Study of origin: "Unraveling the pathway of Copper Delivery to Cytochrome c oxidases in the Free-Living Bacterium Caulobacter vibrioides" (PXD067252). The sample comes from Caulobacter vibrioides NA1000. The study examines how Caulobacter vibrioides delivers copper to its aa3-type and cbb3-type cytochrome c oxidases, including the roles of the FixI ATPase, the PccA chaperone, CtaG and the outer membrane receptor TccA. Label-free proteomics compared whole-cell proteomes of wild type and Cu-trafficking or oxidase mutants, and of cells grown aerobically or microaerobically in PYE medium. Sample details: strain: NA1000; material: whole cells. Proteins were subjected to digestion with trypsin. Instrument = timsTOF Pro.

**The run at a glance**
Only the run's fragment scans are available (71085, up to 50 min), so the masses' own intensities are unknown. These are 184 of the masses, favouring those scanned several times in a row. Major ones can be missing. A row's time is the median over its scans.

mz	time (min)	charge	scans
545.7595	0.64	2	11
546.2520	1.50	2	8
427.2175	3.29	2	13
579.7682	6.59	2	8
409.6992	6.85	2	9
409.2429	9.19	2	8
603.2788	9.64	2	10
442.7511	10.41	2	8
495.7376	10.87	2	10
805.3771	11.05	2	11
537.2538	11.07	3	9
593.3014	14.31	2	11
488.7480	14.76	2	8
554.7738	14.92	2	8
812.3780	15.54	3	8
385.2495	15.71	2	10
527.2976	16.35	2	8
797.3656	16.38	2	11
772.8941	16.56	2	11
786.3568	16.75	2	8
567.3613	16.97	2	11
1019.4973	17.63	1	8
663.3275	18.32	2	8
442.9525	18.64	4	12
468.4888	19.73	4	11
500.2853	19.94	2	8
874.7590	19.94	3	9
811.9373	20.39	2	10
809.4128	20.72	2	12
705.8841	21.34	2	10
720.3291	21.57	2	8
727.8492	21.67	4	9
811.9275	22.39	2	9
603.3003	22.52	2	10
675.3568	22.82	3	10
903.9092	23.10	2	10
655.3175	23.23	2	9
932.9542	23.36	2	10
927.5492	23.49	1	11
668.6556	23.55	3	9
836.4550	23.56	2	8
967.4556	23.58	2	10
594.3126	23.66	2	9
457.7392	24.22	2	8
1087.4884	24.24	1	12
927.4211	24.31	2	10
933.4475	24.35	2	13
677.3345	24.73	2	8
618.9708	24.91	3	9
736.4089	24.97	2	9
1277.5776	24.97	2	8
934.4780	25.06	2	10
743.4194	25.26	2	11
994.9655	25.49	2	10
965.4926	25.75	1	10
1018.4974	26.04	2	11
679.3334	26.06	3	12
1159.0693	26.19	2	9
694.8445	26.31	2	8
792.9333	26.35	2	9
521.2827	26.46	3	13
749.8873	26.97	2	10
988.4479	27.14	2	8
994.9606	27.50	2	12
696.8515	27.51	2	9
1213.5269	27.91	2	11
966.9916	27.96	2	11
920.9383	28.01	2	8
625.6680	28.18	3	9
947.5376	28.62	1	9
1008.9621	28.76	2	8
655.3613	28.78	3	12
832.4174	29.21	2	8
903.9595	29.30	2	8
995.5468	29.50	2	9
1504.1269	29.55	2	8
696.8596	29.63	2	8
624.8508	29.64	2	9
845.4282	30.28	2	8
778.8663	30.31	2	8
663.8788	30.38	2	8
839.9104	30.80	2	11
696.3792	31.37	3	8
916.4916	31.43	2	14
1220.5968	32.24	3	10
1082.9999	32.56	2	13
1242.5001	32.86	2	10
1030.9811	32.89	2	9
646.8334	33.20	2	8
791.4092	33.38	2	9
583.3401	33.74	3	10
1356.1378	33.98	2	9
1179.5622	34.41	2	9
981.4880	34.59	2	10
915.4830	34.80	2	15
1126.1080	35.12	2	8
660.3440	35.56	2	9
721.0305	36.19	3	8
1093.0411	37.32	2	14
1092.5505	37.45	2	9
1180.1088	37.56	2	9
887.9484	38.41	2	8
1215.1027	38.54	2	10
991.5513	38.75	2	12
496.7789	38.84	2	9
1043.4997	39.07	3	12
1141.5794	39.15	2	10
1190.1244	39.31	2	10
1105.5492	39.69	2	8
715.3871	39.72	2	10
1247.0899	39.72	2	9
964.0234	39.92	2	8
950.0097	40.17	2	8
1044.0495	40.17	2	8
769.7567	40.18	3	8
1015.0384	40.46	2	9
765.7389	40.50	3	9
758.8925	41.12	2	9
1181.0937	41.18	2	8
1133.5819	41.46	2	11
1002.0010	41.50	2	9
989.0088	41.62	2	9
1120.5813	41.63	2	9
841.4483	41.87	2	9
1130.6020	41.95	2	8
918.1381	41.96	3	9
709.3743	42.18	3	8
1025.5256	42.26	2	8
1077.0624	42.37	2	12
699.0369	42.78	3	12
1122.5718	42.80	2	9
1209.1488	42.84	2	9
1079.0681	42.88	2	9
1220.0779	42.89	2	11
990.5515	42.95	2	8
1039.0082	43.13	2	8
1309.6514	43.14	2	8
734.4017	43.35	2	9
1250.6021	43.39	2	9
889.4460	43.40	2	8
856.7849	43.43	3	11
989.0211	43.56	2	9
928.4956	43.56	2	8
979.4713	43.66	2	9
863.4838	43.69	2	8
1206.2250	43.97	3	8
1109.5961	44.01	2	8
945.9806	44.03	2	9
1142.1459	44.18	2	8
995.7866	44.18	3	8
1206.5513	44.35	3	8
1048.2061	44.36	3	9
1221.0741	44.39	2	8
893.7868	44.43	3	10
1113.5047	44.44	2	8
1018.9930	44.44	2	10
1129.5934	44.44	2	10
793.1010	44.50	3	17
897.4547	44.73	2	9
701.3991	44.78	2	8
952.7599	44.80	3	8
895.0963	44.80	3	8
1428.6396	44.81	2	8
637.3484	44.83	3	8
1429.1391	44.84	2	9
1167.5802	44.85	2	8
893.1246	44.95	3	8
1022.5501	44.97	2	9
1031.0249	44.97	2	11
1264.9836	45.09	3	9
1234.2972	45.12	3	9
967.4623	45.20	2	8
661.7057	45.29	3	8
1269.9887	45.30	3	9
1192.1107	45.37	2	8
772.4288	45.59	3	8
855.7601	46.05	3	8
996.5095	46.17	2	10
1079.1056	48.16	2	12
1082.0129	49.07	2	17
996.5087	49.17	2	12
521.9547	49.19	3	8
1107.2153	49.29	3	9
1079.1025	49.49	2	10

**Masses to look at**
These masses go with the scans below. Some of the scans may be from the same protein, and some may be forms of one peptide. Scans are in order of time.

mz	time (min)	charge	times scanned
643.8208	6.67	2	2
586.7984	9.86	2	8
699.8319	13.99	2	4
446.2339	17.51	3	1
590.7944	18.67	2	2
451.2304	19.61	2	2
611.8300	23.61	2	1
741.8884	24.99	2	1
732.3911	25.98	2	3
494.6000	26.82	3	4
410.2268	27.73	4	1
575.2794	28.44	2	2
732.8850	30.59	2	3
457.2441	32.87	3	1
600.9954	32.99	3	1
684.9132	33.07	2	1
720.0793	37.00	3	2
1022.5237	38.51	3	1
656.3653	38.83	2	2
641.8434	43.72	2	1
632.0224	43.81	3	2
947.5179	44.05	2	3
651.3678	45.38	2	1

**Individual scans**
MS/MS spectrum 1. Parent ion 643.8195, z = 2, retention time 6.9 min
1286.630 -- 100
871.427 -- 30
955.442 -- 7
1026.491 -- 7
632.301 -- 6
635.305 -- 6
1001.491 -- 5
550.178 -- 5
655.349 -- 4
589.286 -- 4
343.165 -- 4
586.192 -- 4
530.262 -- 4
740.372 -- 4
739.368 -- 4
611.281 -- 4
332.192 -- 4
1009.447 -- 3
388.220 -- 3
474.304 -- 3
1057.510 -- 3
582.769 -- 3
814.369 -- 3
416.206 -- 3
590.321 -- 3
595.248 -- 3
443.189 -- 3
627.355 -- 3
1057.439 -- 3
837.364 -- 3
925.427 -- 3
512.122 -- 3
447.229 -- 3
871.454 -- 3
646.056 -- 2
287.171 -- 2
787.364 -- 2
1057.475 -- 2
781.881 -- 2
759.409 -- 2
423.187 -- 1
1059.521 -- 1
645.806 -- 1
Annotation: 332.192 (y(3)); 632.301 (y(6)); 871.427 (y(9)); 1057.475 (y(11)); 287.171 (b(3)); 416.206 (b(4)); 655.349 (b(7)); 955.442 (b(10)); 1026.491 (b(11)); 343.165 (y(7)-H2O^2); 1009.447 (b(11)-NH3); 388.220 (a(4)); 635.305 (precursor-NH3^2); 1286.630 (precursor)
Candidate: TKGEPAAANDAKN (prob. 99%)
Source protein: Sec translocon accessory complex subunit YajC (CCNA_02071, A0A0H3CB17)

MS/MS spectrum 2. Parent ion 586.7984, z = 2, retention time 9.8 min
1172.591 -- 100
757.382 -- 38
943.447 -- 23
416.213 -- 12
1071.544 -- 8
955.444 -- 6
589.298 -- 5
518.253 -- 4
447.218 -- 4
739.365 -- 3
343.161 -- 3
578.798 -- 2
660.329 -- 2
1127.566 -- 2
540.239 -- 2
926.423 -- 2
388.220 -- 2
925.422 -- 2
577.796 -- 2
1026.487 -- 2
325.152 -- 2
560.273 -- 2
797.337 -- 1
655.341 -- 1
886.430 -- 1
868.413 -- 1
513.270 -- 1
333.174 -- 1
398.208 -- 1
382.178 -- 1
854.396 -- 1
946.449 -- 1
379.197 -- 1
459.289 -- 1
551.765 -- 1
Against scan 1, this peptide measures about 114.04 Da lighter. Recurring here: that scan's b(4), b(7), b(10) and b(11). Shifted by that mass: that scan's y(6) to 518.253 (y(5) here), y(9) to 757.382 (y(8) here), y(11) to 943.447 (y(10) here).
Annotation: 333.174 (y(3)); 447.218 (y(4)); 518.253 (y(5)); 589.298 (y(6)); 660.329 (y(7)); 757.382 (y(8)); 379.197 (y(8)^2); 886.430 (y(9)); 943.447 (y(10)); 1071.544 (y(11)); 416.213 (b(4)); 513.270 (b(5)); 655.341 (b(7)); 955.444 (b(10)); 1026.487 (b(11)); 739.365 (y(8)-H2O); 868.413 (y(9)-H2O); 925.422 (y(10)-H2O); 926.423 (y(10)-NH3); 398.208 (b(4)-H2O); 388.220 (a(4)); 577.796 (precursor-H2O^2); 1172.591 (precursor); 540.239 (PAAAND internal)
Candidate: TKGEPAAANDAK (prob. 99%)
Source protein: Sec translocon accessory complex subunit YajC (CCNA_02071, A0A0H3CB17)

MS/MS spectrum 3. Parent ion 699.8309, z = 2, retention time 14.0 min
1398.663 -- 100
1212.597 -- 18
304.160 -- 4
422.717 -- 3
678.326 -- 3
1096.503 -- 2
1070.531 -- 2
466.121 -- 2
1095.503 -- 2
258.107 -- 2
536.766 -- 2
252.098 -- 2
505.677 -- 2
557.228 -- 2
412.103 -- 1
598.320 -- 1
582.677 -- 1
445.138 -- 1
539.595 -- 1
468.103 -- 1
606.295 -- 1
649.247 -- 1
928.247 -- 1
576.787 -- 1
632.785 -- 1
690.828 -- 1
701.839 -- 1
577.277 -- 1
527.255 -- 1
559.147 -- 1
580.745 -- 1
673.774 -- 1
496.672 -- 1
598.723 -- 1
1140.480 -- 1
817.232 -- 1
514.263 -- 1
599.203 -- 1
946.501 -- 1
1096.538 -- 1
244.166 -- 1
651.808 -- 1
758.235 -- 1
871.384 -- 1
Annotation: 304.160 (y(2)); 422.717 (y(7)^2); 1070.531 (y(9)); 1212.597 (y(11)); 258.107 (b(3)); 1095.503 (b(11)); 527.255 (y(9)-NH3^2); 690.828 (precursor-H2O^2); 1398.663 (precursor); 1096.503 (b(11)+i)
Candidate: ADAAPETPARDER (prob. 90%)
Source protein: DegP/HtrA-family serine protease (CCNA_01341, A0A0H3C696)

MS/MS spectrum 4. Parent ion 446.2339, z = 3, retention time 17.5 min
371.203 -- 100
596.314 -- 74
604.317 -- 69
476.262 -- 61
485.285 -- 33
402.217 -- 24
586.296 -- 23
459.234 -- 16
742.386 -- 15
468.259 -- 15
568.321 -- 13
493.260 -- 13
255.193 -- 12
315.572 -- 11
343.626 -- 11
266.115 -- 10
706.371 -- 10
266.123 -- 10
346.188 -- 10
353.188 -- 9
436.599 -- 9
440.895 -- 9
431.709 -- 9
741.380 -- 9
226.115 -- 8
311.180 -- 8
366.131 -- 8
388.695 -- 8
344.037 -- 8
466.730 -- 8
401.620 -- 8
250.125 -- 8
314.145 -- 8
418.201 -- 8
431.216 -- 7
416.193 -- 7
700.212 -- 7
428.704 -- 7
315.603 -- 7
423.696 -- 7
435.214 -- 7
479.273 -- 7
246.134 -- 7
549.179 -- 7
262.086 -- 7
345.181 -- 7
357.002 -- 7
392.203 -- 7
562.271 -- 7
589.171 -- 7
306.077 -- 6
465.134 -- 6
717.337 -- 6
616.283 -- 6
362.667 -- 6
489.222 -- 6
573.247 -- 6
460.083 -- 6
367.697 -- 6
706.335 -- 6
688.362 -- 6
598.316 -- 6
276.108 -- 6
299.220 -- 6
Annotation: 476.262 (y(4)); 604.317 (y(5)); 741.380 (y(6)); 435.214 (y(7)^2); 371.203 (b(3)); 468.259 (b(4)); 596.314 (b(5)); 431.216 (b(7)^2); 402.217 (y(3)-NH3); 459.234 (y(4)-NH3); 353.188 (b(3)-H2O); 226.115 (b(4)-NH3^2); 568.321 (a(5)); 266.123 (QH internal)
Candidate: RVDPQHQGPFR (prob. 99%)
Source protein: Single domain receiver protein CleC (cleC, A0A0H3CBT5)

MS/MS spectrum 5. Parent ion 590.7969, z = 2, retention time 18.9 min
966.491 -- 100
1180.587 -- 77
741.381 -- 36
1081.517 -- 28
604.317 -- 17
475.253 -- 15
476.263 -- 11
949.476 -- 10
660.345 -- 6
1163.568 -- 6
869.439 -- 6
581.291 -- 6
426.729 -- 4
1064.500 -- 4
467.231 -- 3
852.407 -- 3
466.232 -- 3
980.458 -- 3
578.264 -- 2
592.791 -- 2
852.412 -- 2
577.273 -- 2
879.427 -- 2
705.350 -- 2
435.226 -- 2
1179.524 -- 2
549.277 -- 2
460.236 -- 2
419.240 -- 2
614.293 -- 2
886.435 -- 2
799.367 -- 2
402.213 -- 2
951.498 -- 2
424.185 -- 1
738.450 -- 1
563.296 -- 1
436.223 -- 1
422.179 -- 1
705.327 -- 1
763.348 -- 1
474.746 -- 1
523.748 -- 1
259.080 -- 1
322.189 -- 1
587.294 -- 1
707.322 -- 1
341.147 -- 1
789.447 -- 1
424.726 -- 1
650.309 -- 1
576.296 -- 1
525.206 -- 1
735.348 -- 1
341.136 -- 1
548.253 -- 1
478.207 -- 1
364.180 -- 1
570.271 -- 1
Compared with scan 4, this peptide measures about 156.10 Da lighter. Shared peaks include that scan's y(4), y(5), y(6) and y(7)^2.
Annotation: 322.189 (y(2)); 419.240 (y(3)); 476.263 (y(4)); 604.317 (y(5)); 741.381 (y(6)); 869.439 (y(7)); 435.226 (y(7)^2); 966.491 (y(8)); 1081.517 (y(9)); 577.273 (b(5)); 705.327 (b(6)); 402.213 (y(3)-NH3); 587.294 (y(5)-NH3); 852.412 (y(7)-NH3); 949.476 (y(8)-NH3); 1064.500 (y(9)-NH3); 549.277 (a(5)); 1180.587 (precursor); 341.147 (DPQ internal); 478.207 (DPQH internal)
Candidate: VDPQHQGPFR (prob. 99%)
Source protein: Single domain receiver protein CleC (cleC, A0A0H3CBT5)

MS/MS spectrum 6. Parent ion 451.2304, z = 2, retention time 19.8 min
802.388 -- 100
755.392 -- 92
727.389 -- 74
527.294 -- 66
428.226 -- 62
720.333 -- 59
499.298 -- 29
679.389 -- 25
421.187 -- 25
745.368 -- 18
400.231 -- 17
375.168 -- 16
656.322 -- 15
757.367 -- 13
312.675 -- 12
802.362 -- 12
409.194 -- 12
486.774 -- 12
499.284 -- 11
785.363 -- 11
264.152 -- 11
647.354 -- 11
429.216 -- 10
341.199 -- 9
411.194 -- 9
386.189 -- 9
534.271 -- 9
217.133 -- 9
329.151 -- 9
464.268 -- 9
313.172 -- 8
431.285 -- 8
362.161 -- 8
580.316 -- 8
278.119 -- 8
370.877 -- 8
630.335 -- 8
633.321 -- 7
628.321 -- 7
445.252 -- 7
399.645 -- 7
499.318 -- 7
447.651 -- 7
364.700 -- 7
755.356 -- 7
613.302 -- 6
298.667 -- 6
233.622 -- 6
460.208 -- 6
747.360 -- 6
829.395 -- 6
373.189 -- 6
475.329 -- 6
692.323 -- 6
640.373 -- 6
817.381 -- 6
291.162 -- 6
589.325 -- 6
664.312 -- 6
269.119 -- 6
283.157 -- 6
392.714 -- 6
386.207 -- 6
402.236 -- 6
Annotation: 278.119 (y(2)); 375.168 (y(3)); 630.335 (y(5)); 745.368 (y(6)); 373.189 (y(6)^2); 802.388 (y(7)); 428.226 (b(4)); 527.294 (b(5)); 264.152 (b(5)^2); 312.675 (b(6)^2); 755.392 (b(7)); 613.302 (y(5)-NH3); 785.363 (y(7)-NH3); 411.194 (b(4)-NH3); 400.231 (a(4)); 499.298 (a(5)); 727.389 (a(7))
Candidate: VGDRVPMQ (prob. 99%)
Source protein: DegP/HtrA-family serine protease (CCNA_01341, A0A0H3C696)

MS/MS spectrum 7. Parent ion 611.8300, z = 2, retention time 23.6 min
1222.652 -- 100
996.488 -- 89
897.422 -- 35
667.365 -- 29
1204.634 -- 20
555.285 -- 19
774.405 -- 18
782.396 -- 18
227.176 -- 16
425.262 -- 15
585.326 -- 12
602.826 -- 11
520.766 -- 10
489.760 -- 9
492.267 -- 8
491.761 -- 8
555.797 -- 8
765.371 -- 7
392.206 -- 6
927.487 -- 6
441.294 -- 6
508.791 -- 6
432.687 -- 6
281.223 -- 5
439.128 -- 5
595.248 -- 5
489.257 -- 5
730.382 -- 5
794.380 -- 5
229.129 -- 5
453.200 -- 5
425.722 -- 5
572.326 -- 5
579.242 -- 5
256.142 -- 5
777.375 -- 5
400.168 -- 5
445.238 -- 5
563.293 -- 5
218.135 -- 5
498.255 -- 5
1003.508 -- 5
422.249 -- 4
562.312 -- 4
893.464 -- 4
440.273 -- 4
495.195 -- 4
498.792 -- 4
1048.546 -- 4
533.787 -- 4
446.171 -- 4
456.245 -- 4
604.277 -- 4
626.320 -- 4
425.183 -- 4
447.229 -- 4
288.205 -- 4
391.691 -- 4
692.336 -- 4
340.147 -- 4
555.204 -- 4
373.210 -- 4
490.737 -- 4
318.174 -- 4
Annotation: 288.205 (y(2)); 425.262 (y(3)); 667.365 (y(5)); 782.396 (y(6)); 897.422 (y(7)); 996.488 (y(8)); 555.285 (y(9)^2); 227.176 (b(2)); 1048.546 (b(9)); 765.371 (y(6)-NH3); 602.826 (precursor-H2O^2); 1222.652 (precursor); 495.195 (DNQH internal)
Candidate: LLVDDNQHIR (prob. 99%)
Source protein: Single domain receiver protein CleC (cleC, A0A0H3CBT5)

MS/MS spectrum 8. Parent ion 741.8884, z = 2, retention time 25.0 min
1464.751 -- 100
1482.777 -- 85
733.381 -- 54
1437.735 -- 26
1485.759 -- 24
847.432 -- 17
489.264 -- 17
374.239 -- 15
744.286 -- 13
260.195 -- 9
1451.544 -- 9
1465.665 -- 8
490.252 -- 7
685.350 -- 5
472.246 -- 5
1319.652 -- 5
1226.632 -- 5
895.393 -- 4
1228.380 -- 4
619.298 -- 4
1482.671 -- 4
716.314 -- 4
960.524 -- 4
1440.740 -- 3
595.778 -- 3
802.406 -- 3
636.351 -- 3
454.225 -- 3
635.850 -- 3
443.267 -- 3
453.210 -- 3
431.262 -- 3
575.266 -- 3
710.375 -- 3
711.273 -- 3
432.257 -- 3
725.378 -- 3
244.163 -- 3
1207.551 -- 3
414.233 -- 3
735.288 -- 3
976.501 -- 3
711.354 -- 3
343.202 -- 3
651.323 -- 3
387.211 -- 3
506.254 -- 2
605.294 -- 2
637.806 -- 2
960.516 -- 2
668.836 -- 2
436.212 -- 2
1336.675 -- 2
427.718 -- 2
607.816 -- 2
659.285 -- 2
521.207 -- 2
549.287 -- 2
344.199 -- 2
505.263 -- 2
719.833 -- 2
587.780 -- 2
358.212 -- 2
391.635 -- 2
Annotation: 260.195 (y(2)); 374.239 (y(3)); 489.264 (y(4)); 733.381 (y(6)); 847.432 (y(7)); 960.516 (y(8)); 549.287 (y(9)^2); 1226.632 (y(10)); 636.351 (b(5)); 1336.675 (b(11)); 668.836 (b(11)^2); 472.246 (y(4)-NH3); 605.294 (y(10)-NH3^2); 976.501 (b(8)-H2O); 1319.652 (b(11)-NH3); 358.212 (a(3)); 1482.777 (precursor)
Candidate: QKEHLNMLN[+0.9840]NLK (prob. 95%)
Source protein: Sec translocon accessory complex subunit YajC (CCNA_02071, A0A0H3CB17)

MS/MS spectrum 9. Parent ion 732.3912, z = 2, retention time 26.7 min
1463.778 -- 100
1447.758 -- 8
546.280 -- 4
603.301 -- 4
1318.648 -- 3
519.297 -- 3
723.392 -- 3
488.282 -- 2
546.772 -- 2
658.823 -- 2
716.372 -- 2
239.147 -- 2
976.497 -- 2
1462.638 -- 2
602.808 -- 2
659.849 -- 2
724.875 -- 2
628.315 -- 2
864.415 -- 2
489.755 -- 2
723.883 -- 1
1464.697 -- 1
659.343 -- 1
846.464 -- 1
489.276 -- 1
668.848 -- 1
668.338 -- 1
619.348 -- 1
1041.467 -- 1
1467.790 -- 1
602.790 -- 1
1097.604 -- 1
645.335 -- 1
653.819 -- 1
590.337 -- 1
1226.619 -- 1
Annotation: 488.282 (y(4)); 846.464 (y(7)); 976.497 (b(8)); 602.790 (b(10)^2); 659.343 (b(11)^2); 659.849 (y(11)-NH3^2); 239.147 (b(2)-H2O); 723.392 (precursor-H2O^2); 723.883 (precursor-NH3^2); 1463.778 (precursor)
Candidate: QKE[-18.0106]HLNMLNNLK (prob. 35%)
Source protein: Sec translocon accessory complex subunit YajC (CCNA_02071, A0A0H3CB17), if the peptide is right

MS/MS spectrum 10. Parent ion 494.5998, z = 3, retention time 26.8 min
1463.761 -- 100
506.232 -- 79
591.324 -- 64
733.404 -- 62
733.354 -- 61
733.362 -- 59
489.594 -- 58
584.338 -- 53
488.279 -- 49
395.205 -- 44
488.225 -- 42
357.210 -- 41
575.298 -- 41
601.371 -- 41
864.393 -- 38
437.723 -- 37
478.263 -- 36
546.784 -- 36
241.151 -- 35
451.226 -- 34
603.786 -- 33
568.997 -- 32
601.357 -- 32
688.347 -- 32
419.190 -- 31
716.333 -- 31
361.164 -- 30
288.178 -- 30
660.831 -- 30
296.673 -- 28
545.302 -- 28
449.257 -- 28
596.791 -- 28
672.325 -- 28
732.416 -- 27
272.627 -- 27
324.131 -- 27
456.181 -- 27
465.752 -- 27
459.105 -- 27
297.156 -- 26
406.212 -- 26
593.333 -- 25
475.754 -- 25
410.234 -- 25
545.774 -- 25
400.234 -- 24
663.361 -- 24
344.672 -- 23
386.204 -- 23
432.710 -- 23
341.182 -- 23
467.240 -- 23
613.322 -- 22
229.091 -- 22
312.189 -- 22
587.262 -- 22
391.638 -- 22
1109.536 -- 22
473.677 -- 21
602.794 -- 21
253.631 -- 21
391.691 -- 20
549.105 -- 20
Annotation: 488.279 (y(4)); 601.371 (y(5)); 732.416 (y(6)); 613.322 (y(10)^2); 386.204 (b(3)); 357.210 (y(3)-NH3); 584.338 (y(5)-NH3); 506.232 (b(4)-NH3); 733.362 (b(6)-NH3); 864.393 (b(7)-NH3); 432.710 (b(7)-NH3^2); 545.774 (b(9)-H2O^2); 602.794 (b(10)-H2O^2); 395.205 (KEH internal)
Candidate: QKEHLNMLNNLK (prob. 90%)
Source protein: Sec translocon accessory complex subunit YajC (CCNA_02071, A0A0H3CB17)

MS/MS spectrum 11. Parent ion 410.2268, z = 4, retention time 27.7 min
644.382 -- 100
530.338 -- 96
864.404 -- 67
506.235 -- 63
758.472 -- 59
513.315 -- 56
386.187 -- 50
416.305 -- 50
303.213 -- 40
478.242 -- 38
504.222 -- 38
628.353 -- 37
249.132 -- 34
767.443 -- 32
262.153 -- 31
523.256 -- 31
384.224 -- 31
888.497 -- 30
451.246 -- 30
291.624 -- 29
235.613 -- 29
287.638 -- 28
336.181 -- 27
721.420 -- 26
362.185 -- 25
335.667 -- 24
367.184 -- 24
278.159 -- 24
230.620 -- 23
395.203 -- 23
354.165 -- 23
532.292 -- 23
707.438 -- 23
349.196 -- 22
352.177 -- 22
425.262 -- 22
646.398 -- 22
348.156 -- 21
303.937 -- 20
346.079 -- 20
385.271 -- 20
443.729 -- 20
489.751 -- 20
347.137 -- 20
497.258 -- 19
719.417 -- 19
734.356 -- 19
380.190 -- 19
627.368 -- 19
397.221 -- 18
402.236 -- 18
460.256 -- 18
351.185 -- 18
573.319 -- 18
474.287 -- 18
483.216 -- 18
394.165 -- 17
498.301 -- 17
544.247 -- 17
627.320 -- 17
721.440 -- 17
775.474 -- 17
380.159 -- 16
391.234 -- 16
Annotation: 303.213 (y(2)); 416.305 (y(3)); 530.338 (y(4)); 644.382 (y(5)); 888.497 (y(7)); 523.256 (b(4)); 513.315 (y(4)-NH3); 627.368 (y(5)-NH3); 506.235 (b(4)-NH3); 367.184 (b(6)-NH3^2); 864.404 (b(7)-NH3); 380.190 (EHL internal); 395.203 (KEH internal)
Candidate: QKEHLNMLNNLKR (prob. 99%)
Source protein: Sec translocon accessory complex subunit YajC (CCNA_02071, A0A0H3CB17)

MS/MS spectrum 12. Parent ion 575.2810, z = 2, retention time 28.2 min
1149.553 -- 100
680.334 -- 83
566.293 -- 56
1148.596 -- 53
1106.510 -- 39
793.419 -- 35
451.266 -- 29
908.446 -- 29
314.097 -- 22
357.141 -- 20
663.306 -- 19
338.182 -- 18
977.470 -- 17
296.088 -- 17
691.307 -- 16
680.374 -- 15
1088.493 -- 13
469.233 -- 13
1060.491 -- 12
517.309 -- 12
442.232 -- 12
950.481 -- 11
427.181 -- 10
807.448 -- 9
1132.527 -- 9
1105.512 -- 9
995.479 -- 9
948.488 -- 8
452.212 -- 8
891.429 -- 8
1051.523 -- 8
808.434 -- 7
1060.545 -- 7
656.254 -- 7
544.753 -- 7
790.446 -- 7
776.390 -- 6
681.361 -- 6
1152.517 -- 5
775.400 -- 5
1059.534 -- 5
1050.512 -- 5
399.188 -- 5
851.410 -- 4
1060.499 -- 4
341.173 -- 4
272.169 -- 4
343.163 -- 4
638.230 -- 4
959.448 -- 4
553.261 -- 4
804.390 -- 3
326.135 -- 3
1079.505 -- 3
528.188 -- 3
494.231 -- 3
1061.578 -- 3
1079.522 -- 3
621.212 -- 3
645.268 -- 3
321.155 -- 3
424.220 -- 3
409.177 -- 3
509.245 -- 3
Annotation: no ion series assigned
Candidate: no confident match

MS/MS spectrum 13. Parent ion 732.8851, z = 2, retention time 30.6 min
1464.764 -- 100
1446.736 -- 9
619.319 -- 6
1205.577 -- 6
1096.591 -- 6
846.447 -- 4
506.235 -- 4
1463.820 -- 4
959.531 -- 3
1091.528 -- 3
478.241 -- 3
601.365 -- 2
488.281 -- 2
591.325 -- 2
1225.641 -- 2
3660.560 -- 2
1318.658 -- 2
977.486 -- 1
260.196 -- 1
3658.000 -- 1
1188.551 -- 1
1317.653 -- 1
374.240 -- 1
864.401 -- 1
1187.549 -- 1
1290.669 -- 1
Relative to scan 8, the neutral mass is about 18.01 Da lighter. Recurring here: scan 8's y(2) and y(3). Shifted by that mass: that scan's b(11) to 1318.658.
Annotation: 260.196 (y(2)); 374.240 (y(3)); 488.281 (y(4)); 601.365 (y(5)); 846.447 (y(7)); 959.531 (y(8)); 1096.591 (y(9)); 1225.641 (y(10)); 506.235 (b(4)); 619.319 (b(5)); 864.401 (b(7)); 977.486 (b(8)); 1091.528 (b(9)); 1205.577 (b(10)); 1318.658 (b(11)); 1188.551 (b(10)-NH3); 478.241 (a(4)); 591.325 (a(5)); 1464.764 (precursor)
Candidate: [-17.0265]-QKEHLNMLNNLK (prob. 99%)
Source protein: Sec translocon accessory complex subunit YajC (CCNA_02071, A0A0H3CB17)

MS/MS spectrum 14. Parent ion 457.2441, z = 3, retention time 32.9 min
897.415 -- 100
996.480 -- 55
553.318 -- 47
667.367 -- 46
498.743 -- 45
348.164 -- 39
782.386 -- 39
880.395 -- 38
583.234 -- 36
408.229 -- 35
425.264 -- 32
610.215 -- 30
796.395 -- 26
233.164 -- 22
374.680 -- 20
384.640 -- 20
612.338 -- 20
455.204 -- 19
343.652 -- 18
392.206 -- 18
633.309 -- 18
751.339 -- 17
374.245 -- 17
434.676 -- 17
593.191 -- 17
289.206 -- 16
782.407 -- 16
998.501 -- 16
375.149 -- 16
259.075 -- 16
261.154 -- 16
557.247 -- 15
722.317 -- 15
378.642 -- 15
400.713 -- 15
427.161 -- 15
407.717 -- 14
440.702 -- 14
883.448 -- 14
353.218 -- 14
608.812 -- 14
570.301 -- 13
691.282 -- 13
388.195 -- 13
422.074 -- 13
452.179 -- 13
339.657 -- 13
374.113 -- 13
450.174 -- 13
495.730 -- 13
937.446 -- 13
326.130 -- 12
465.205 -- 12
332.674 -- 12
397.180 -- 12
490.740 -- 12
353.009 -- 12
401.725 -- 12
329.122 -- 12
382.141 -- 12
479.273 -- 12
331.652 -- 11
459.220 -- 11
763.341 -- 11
Relative to scan 7, the neutral mass is about 147.07 Da heavier. Shared peaks include that scan's y(3), y(5), y(6), y(7) and y(8). Moved by the same mass: scan 7's b(2) to 374.245 (b(3) here).
Annotation: 425.264 (y(3)); 553.318 (y(4)); 667.367 (y(5)); 782.386 (y(6)); 897.415 (y(7)); 996.480 (y(8)); 498.743 (y(8)^2); 374.245 (b(3)); 408.229 (y(3)-NH3); 880.395 (y(7)-NH3); 440.702 (y(7)-NH3^2); 233.164 (a(2))
Candidate: FLLVDDNQHIR (prob. 99%)
Source protein: Single domain receiver protein CleC (cleC, A0A0H3CBT5)

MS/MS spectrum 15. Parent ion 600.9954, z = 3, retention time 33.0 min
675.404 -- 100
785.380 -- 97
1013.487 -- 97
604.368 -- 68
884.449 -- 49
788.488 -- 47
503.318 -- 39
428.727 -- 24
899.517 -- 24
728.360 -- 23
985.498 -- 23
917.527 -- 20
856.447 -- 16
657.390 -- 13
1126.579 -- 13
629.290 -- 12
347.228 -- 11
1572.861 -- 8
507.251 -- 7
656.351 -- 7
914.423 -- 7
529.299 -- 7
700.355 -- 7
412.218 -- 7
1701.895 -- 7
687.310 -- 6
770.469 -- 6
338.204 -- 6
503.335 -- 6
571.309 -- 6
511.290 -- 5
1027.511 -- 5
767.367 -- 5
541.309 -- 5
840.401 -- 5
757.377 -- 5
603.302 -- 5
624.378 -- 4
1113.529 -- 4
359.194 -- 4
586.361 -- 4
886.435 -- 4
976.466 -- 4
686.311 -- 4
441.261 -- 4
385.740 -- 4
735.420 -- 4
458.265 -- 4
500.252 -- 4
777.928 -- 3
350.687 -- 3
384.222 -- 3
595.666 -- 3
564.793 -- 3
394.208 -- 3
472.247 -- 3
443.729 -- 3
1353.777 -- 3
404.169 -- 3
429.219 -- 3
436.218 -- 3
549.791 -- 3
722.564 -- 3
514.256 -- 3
Annotation: 347.228 (y(3)); 503.318 (y(5)); 604.368 (y(6)); 675.404 (y(7)); 338.204 (y(7)^2); 788.488 (y(8)); 917.527 (y(9)); 1572.861 (y(15)); 1701.895 (y(16)); 500.252 (b(4)); 629.290 (b(5)); 728.360 (b(6)); 785.380 (b(7)); 884.449 (b(8)); 1013.487 (b(9)); 507.251 (b(9)^2); 1126.579 (b(10)); 586.361 (y(6)-H2O); 657.390 (y(7)-H2O); 770.469 (y(8)-H2O); 385.740 (y(8)-H2O^2); 899.517 (y(9)-H2O); 777.928 (y(15)-H2O^2); 767.367 (b(7)-H2O); 856.447 (a(8)); 985.498 (a(9)); 359.194 (TGVT internal)
Candidate: VEDREVGVEIATGVTVK (prob. 99%)
Source protein: Sec translocon accessory complex subunit YajC (CCNA_02071, A0A0H3CB17)

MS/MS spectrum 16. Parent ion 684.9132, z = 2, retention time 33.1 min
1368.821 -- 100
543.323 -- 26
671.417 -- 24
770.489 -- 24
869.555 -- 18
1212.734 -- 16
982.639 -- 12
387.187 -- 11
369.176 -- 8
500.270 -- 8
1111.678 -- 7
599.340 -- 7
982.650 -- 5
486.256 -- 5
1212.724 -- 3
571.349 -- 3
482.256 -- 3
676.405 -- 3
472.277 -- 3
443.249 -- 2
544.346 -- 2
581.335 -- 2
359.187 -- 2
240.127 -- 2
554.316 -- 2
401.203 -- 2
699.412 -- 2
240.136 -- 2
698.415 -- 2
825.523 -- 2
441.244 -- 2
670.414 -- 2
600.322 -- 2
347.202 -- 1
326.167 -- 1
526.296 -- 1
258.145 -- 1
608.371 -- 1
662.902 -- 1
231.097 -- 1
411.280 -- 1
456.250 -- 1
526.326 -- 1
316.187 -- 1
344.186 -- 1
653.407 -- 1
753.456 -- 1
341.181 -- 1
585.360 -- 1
Annotation: 347.202 (y(3)); 543.323 (y(5)); 671.417 (y(6)); 770.489 (y(7)); 869.555 (y(8)); 982.639 (y(9)); 1111.678 (y(10)); 1212.734 (y(11)); 258.145 (b(3)); 387.187 (b(4)); 500.270 (b(5)); 599.340 (b(6)); 698.415 (b(7)); 526.296 (y(5)-NH3); 653.407 (y(6)-H2O); 753.456 (y(7)-NH3); 240.136 (b(3)-H2O); 369.176 (b(4)-H2O); 482.256 (b(5)-H2O); 581.335 (b(6)-H2O); 472.277 (a(5)); 670.414 (a(7)); 676.405 (precursor-NH3^2); 1368.821 (precursor); 231.097 (TE internal); 443.249 (VTEI internal)
Candidate: GVTEIVVKPVTAR (prob. 99%)
Source protein: Single domain receiver protein CleC (cleC, A0A0H3CBT5)

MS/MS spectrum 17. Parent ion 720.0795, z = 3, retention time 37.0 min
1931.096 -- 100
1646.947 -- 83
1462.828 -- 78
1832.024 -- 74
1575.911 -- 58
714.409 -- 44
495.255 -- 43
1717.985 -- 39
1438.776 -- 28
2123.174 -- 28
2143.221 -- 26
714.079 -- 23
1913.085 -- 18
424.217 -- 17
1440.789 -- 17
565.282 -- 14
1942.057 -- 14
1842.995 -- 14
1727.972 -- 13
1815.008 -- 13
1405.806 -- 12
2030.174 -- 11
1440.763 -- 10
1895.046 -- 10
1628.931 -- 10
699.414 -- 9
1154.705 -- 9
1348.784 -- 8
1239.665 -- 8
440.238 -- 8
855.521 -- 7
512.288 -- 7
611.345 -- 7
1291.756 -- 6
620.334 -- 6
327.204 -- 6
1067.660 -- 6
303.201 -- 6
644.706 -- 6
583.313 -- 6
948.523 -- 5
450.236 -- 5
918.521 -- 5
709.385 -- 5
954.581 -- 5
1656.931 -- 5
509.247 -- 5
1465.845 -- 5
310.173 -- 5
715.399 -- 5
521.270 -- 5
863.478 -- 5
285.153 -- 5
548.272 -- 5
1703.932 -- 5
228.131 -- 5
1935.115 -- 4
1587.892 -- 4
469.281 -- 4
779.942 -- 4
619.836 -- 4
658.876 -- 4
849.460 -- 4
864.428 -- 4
Annotation: 303.201 (y(3)); 699.414 (y(6)); 855.521 (y(7)); 954.581 (y(8)); 1067.660 (y(9)); 1154.705 (y(10)); 1291.756 (y(11)); 1348.784 (y(12)); 1405.806 (y(13)); 1462.828 (y(14)); 1575.911 (y(15)); 1646.947 (y(16)); 1717.985 (y(17)); 1832.024 (y(18)); 611.345 (y(18)^3); 1931.096 (y(19)); 2030.174 (y(20)); 228.131 (b(2)); 327.204 (b(3)); 512.288 (b(5)); 583.313 (b(6)); 1913.085 (b(19)); 469.281 (y(8)-NH3^2); 779.942 (y(15)-NH3^2); 1628.931 (y(16)-H2O); 1815.008 (y(18)-NH3); 310.173 (b(3)-NH3); 424.217 (b(4)-NH3); 495.255 (b(5)-NH3); 849.460 (b(10)-H2O); 863.478 (b(17)-NH3^2); 1895.046 (b(19)-H2O); 948.523 (b(19)-NH3^2); 714.079 (precursor-H2O^3); 714.409 (precursor-NH3^3); 285.153 (VNA internal); 440.238 (RPW internal)
Candidate: QVVNAALGGGHSIVRPWLGVK (prob. 99%)
Source protein: DegP/HtrA-family serine protease (CCNA_01341, A0A0H3C696)

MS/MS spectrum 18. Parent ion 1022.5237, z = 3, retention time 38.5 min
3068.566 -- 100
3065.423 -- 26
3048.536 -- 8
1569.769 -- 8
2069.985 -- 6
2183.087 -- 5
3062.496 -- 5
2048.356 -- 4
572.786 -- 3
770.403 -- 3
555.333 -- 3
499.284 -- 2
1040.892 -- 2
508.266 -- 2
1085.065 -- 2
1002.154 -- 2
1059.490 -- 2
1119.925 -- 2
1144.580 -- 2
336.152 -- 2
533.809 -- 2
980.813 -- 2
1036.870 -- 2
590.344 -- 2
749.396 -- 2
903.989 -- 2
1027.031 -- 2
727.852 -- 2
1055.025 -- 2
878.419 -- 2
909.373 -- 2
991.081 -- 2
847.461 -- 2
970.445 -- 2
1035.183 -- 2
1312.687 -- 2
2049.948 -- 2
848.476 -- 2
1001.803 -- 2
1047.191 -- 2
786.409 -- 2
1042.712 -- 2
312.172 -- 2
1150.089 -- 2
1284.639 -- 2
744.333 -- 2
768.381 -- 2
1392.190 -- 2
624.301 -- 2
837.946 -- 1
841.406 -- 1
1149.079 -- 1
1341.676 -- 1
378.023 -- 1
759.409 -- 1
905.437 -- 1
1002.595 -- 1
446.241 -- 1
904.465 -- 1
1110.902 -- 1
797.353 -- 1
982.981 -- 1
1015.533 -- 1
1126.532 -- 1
Annotation: 555.333 (y(5)); 1015.533 (y(11)); 508.266 (y(11)^2); 1144.580 (y(12)); 572.786 (y(12)^2); 1569.769 (y(16)); 2069.985 (y(21)); 2183.087 (y(22)); 499.284 (b(5)); 770.403 (b(8)); 903.989 (b(18)^2); 1312.687 (b(27)^2); 727.852 (y(15)-H2O^2); 982.981 (y(20)-H2O^2); 590.344 (b(12)-NH3^2); 837.946 (b(17)-H2O^2)
Candidate: AGLKEGDVILSIDGQPVNDEGGGAFAIGTHK (prob. 90%)
Source protein: DegP/HtrA-family serine protease (CCNA_01341, A0A0H3C696)

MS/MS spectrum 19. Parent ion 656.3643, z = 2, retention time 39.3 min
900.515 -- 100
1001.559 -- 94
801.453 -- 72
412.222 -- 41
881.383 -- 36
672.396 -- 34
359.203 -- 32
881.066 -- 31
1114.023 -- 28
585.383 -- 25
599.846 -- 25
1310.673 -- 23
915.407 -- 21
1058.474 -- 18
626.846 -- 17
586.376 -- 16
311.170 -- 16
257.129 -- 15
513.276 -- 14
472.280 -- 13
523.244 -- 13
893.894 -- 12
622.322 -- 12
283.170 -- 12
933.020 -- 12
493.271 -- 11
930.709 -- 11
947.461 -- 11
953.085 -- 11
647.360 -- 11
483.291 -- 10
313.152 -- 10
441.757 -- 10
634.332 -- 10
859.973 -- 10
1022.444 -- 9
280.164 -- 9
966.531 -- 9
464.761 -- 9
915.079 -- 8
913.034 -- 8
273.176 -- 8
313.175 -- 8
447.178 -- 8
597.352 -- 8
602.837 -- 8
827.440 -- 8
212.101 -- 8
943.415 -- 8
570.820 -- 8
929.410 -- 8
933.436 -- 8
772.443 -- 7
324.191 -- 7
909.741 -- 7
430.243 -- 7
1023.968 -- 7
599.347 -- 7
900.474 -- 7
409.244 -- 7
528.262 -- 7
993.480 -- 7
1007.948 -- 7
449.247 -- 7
Annotation: 359.203 (y(3)); 472.280 (y(4)); 585.383 (y(5)); 672.396 (y(6)); 801.453 (y(7)); 900.515 (y(8)); 1001.559 (y(9)); 599.347 (y(11)^2); 212.101 (b(3)); 311.170 (b(4)); 412.222 (b(5)); 441.757 (y(8)-H2O^2); 493.271 (b(6)-H2O); 622.322 (b(7)-H2O); 647.360 (precursor-H2O^2)
Candidate: GGPVTVESLLSPR (prob. 99%)
Source protein: TVP38/TMEM64 family membrane protein (CCNA_00563, A0A0H3C414)

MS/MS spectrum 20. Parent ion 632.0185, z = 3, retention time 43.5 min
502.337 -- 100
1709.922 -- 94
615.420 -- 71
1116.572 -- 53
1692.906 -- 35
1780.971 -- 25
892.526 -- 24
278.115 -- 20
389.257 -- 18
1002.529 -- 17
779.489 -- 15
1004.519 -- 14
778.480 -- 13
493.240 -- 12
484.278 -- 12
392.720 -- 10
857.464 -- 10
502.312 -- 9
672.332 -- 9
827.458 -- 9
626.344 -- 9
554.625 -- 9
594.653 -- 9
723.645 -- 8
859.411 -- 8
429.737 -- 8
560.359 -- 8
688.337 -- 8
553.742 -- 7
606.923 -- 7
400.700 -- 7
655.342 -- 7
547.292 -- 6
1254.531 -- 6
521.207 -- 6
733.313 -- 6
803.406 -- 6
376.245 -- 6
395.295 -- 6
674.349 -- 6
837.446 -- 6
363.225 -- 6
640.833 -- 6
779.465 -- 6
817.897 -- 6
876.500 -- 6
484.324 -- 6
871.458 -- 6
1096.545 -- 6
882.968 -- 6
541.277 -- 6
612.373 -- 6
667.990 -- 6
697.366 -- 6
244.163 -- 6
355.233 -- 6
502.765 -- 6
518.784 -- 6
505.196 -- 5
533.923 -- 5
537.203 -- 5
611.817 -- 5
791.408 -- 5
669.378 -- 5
Annotation: 389.257 (y(3)); 502.337 (y(4)); 615.420 (y(5)); 778.480 (y(6)); 892.526 (y(7)); 1709.922 (y(15)); 1780.971 (y(16)); 484.278 (b(5)); 612.373 (b(6)); 392.720 (b(8)^2); 1002.529 (b(10)); 1116.572 (b(11)); 484.324 (y(4)-H2O); 1692.906 (y(15)-NH3); 837.446 (b(9)-H2O); 626.344 (precursor-NH3^3); 278.115 (NY internal)
Candidate: IAEGLKGDAFNYLLTLR (prob. 99%)
Source protein: TVP38/TMEM64 family membrane protein (CCNA_00563, A0A0H3C414)

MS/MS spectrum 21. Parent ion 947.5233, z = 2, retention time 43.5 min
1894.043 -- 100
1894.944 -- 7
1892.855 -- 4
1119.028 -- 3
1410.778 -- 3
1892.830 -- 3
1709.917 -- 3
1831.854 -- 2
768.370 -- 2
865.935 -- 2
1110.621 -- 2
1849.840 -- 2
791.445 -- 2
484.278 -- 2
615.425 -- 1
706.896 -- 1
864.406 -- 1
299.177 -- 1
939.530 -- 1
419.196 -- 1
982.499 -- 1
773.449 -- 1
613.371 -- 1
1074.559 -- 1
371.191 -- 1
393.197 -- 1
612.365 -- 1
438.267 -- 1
The same neutral mass as scan 20, in a different charge state and at about the same time. The peaks in common include scan 20's b(5), b(6), y(5) and y(15).
Annotation: 615.425 (y(5)); 1110.621 (y(9)); 1410.778 (y(12)); 1709.917 (y(15)); 371.191 (b(4)); 484.278 (b(5)); 612.365 (b(6)); 1894.043 (precursor)
Candidate: IAEGLKGDAFNYLLTLR (prob. 90%)
Source protein: TVP38/TMEM64 family membrane protein (CCNA_00563, A0A0H3C414)

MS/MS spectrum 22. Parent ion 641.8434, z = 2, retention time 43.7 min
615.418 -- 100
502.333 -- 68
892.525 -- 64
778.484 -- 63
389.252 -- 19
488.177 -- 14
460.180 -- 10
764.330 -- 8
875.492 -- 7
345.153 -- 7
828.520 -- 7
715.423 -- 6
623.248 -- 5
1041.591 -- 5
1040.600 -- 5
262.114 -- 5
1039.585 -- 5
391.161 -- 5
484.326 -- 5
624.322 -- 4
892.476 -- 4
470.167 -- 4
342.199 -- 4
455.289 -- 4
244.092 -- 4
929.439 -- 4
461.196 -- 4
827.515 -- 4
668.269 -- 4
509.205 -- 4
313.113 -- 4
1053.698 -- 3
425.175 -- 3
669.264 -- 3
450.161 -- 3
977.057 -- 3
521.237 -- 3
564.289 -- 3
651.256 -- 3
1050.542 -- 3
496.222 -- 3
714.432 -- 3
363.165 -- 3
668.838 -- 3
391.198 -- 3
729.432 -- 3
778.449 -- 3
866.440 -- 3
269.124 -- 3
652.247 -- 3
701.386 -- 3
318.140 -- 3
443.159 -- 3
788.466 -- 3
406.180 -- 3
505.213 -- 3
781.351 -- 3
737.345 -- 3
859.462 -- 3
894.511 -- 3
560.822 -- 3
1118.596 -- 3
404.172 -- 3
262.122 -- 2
Relative to scan 20, this peptide measures about 611.36 Da lighter. The peaks in common include that scan's y(3), y(4), y(5), y(6) and y(7). Moved by the same mass: scan 20's b(10) to 391.161 (b(4) here), b(11) to 505.213 (b(5) here).
Annotation: 389.252 (y(3)); 502.333 (y(4)); 615.418 (y(5)); 778.484 (y(6)); 892.525 (y(7)); 1039.585 (y(8)); 244.092 (b(3)); 391.161 (b(4)); 505.213 (b(5)); 668.269 (b(6)); 781.351 (b(7)); 484.326 (y(4)-H2O); 875.492 (y(7)-NH3); 488.177 (b(5)-NH3); 764.330 (b(7)-NH3); 363.165 (a(4)); 391.198 (NYL internal); 496.222 (AFNY internal)
Candidate: GDAFNYLLTLR (prob. 99%)
Source protein: TVP38/TMEM64 family membrane protein (CCNA_00563, A0A0H3C414)

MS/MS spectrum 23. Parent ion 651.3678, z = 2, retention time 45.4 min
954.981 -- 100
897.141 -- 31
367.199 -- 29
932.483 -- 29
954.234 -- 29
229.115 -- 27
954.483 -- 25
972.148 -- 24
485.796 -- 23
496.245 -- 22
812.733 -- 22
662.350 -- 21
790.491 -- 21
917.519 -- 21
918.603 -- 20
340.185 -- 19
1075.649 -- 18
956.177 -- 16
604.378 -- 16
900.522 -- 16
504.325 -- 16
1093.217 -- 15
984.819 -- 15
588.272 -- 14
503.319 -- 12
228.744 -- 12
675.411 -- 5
Against scan 15, the neutral mass is about 499.24 Da lighter. Shared peaks include scan 15's y(5), y(6), y(7) and y(9). Shifted by that mass: that scan's b(6) to 229.115 (b(2) here).
Annotation: 503.319 (y(5)); 604.378 (y(6)); 675.411 (y(7)); 917.519 (y(9)); 229.115 (b(2)); 900.522 (y(9)-NH3); 367.199 (b(4)-H2O); 496.245 (b(5)-H2O)
Candidate: EVGVEIATGVTVK (prob. 90%)
Source protein: Sec translocon accessory complex subunit YajC (CCNA_02071, A0A0H3CB17)

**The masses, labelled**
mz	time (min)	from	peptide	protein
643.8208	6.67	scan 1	TKGEPAAANDAKN	Sec translocon accessory complex subunit YajC (A0A0H3CB17)
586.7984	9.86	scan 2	TKGEPAAANDAK	Sec translocon accessory complex subunit YajC (A0A0H3CB17)
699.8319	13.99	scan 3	ADAAPETPARDER	DegP/HtrA-family serine protease (A0A0H3C696)
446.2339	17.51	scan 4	RVDPQHQGPFR	cleC
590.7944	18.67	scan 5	VDPQHQGPFR	cleC
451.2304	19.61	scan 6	VGDRVPMQ	DegP/HtrA-family serine protease (A0A0H3C696)
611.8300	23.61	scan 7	LLVDDNQHIR	cleC
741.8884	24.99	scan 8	QKEHLNMLN[+0.9840]NLK	Sec translocon accessory complex subunit YajC (A0A0H3CB17)
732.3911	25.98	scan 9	QKE[-18.0106]HLNMLNNLK (only a guess)	Sec translocon accessory complex subunit YajC (A0A0H3CB17), if the peptide is right
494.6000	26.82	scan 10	QKEHLNMLNNLK	Sec translocon accessory complex subunit YajC (A0A0H3CB17)
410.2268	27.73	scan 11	QKEHLNMLNNLKR	Sec translocon accessory complex subunit YajC (A0A0H3CB17)
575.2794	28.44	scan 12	no label	-
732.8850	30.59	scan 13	[-17.0265]-QKEHLNMLNNLK	Sec translocon accessory complex subunit YajC (A0A0H3CB17)
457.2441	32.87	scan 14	FLLVDDNQHIR	cleC
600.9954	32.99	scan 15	VEDREVGVEIATGVTVK	Sec translocon accessory complex subunit YajC (A0A0H3CB17)
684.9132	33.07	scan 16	GVTEIVVKPVTAR	cleC
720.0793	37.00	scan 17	QVVNAALGGGHSIVRPWLGVK	DegP/HtrA-family serine protease (A0A0H3C696)
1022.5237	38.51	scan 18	AGLKEGDVILSIDGQPVNDEGGGAFAIGTHK	DegP/HtrA-family serine protease (A0A0H3C696)
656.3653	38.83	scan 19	GGPVTVESLLSPR	TVP38/TMEM64 family membrane protein (A0A0H3C414)
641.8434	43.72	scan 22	GDAFNYLLTLR	TVP38/TMEM64 family membrane protein (A0A0H3C414)
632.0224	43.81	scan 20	IAEGLKGDAFNYLLTLR	TVP38/TMEM64 family membrane protein (A0A0H3C414)
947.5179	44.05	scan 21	IAEGLKGDAFNYLLTLR	TVP38/TMEM64 family membrane protein (A0A0H3C414)
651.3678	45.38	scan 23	EVGVEIATGVTVK	Sec translocon accessory complex subunit YajC (A0A0H3CB17)

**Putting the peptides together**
- Scans 1, 2, 8, 10, 11, 13, 15 and 23: 6 peptides of Sec translocon accessory complex subunit YajC (CCNA_02071, A0A0H3CB17). These scans cover residues 35-47, 64-80 and 91-103 of its 103 residues. Scan 9 may belong here too.
- Scans 3, 6, 17 and 18: 4 peptides of DegP/HtrA-family serine protease (CCNA_01341, A0A0H3C696). These scans cover residues 260-280, 314-352 and 366-378 of its 472 residues.
- Scans 4, 5, 7, 14 and 16: 5 peptides of Single domain receiver protein CleC (cleC, A0A0H3CBT5). These scans cover residues 10-20, 106-118 and 148-158 of its 172 residues.
- Scans 19, 20, 21 and 22: 3 peptides of TVP38/TMEM64 family membrane protein (CCNA_00563, A0A0H3C414). These scans cover residues 131-147 and 200-212 of its 245 residues.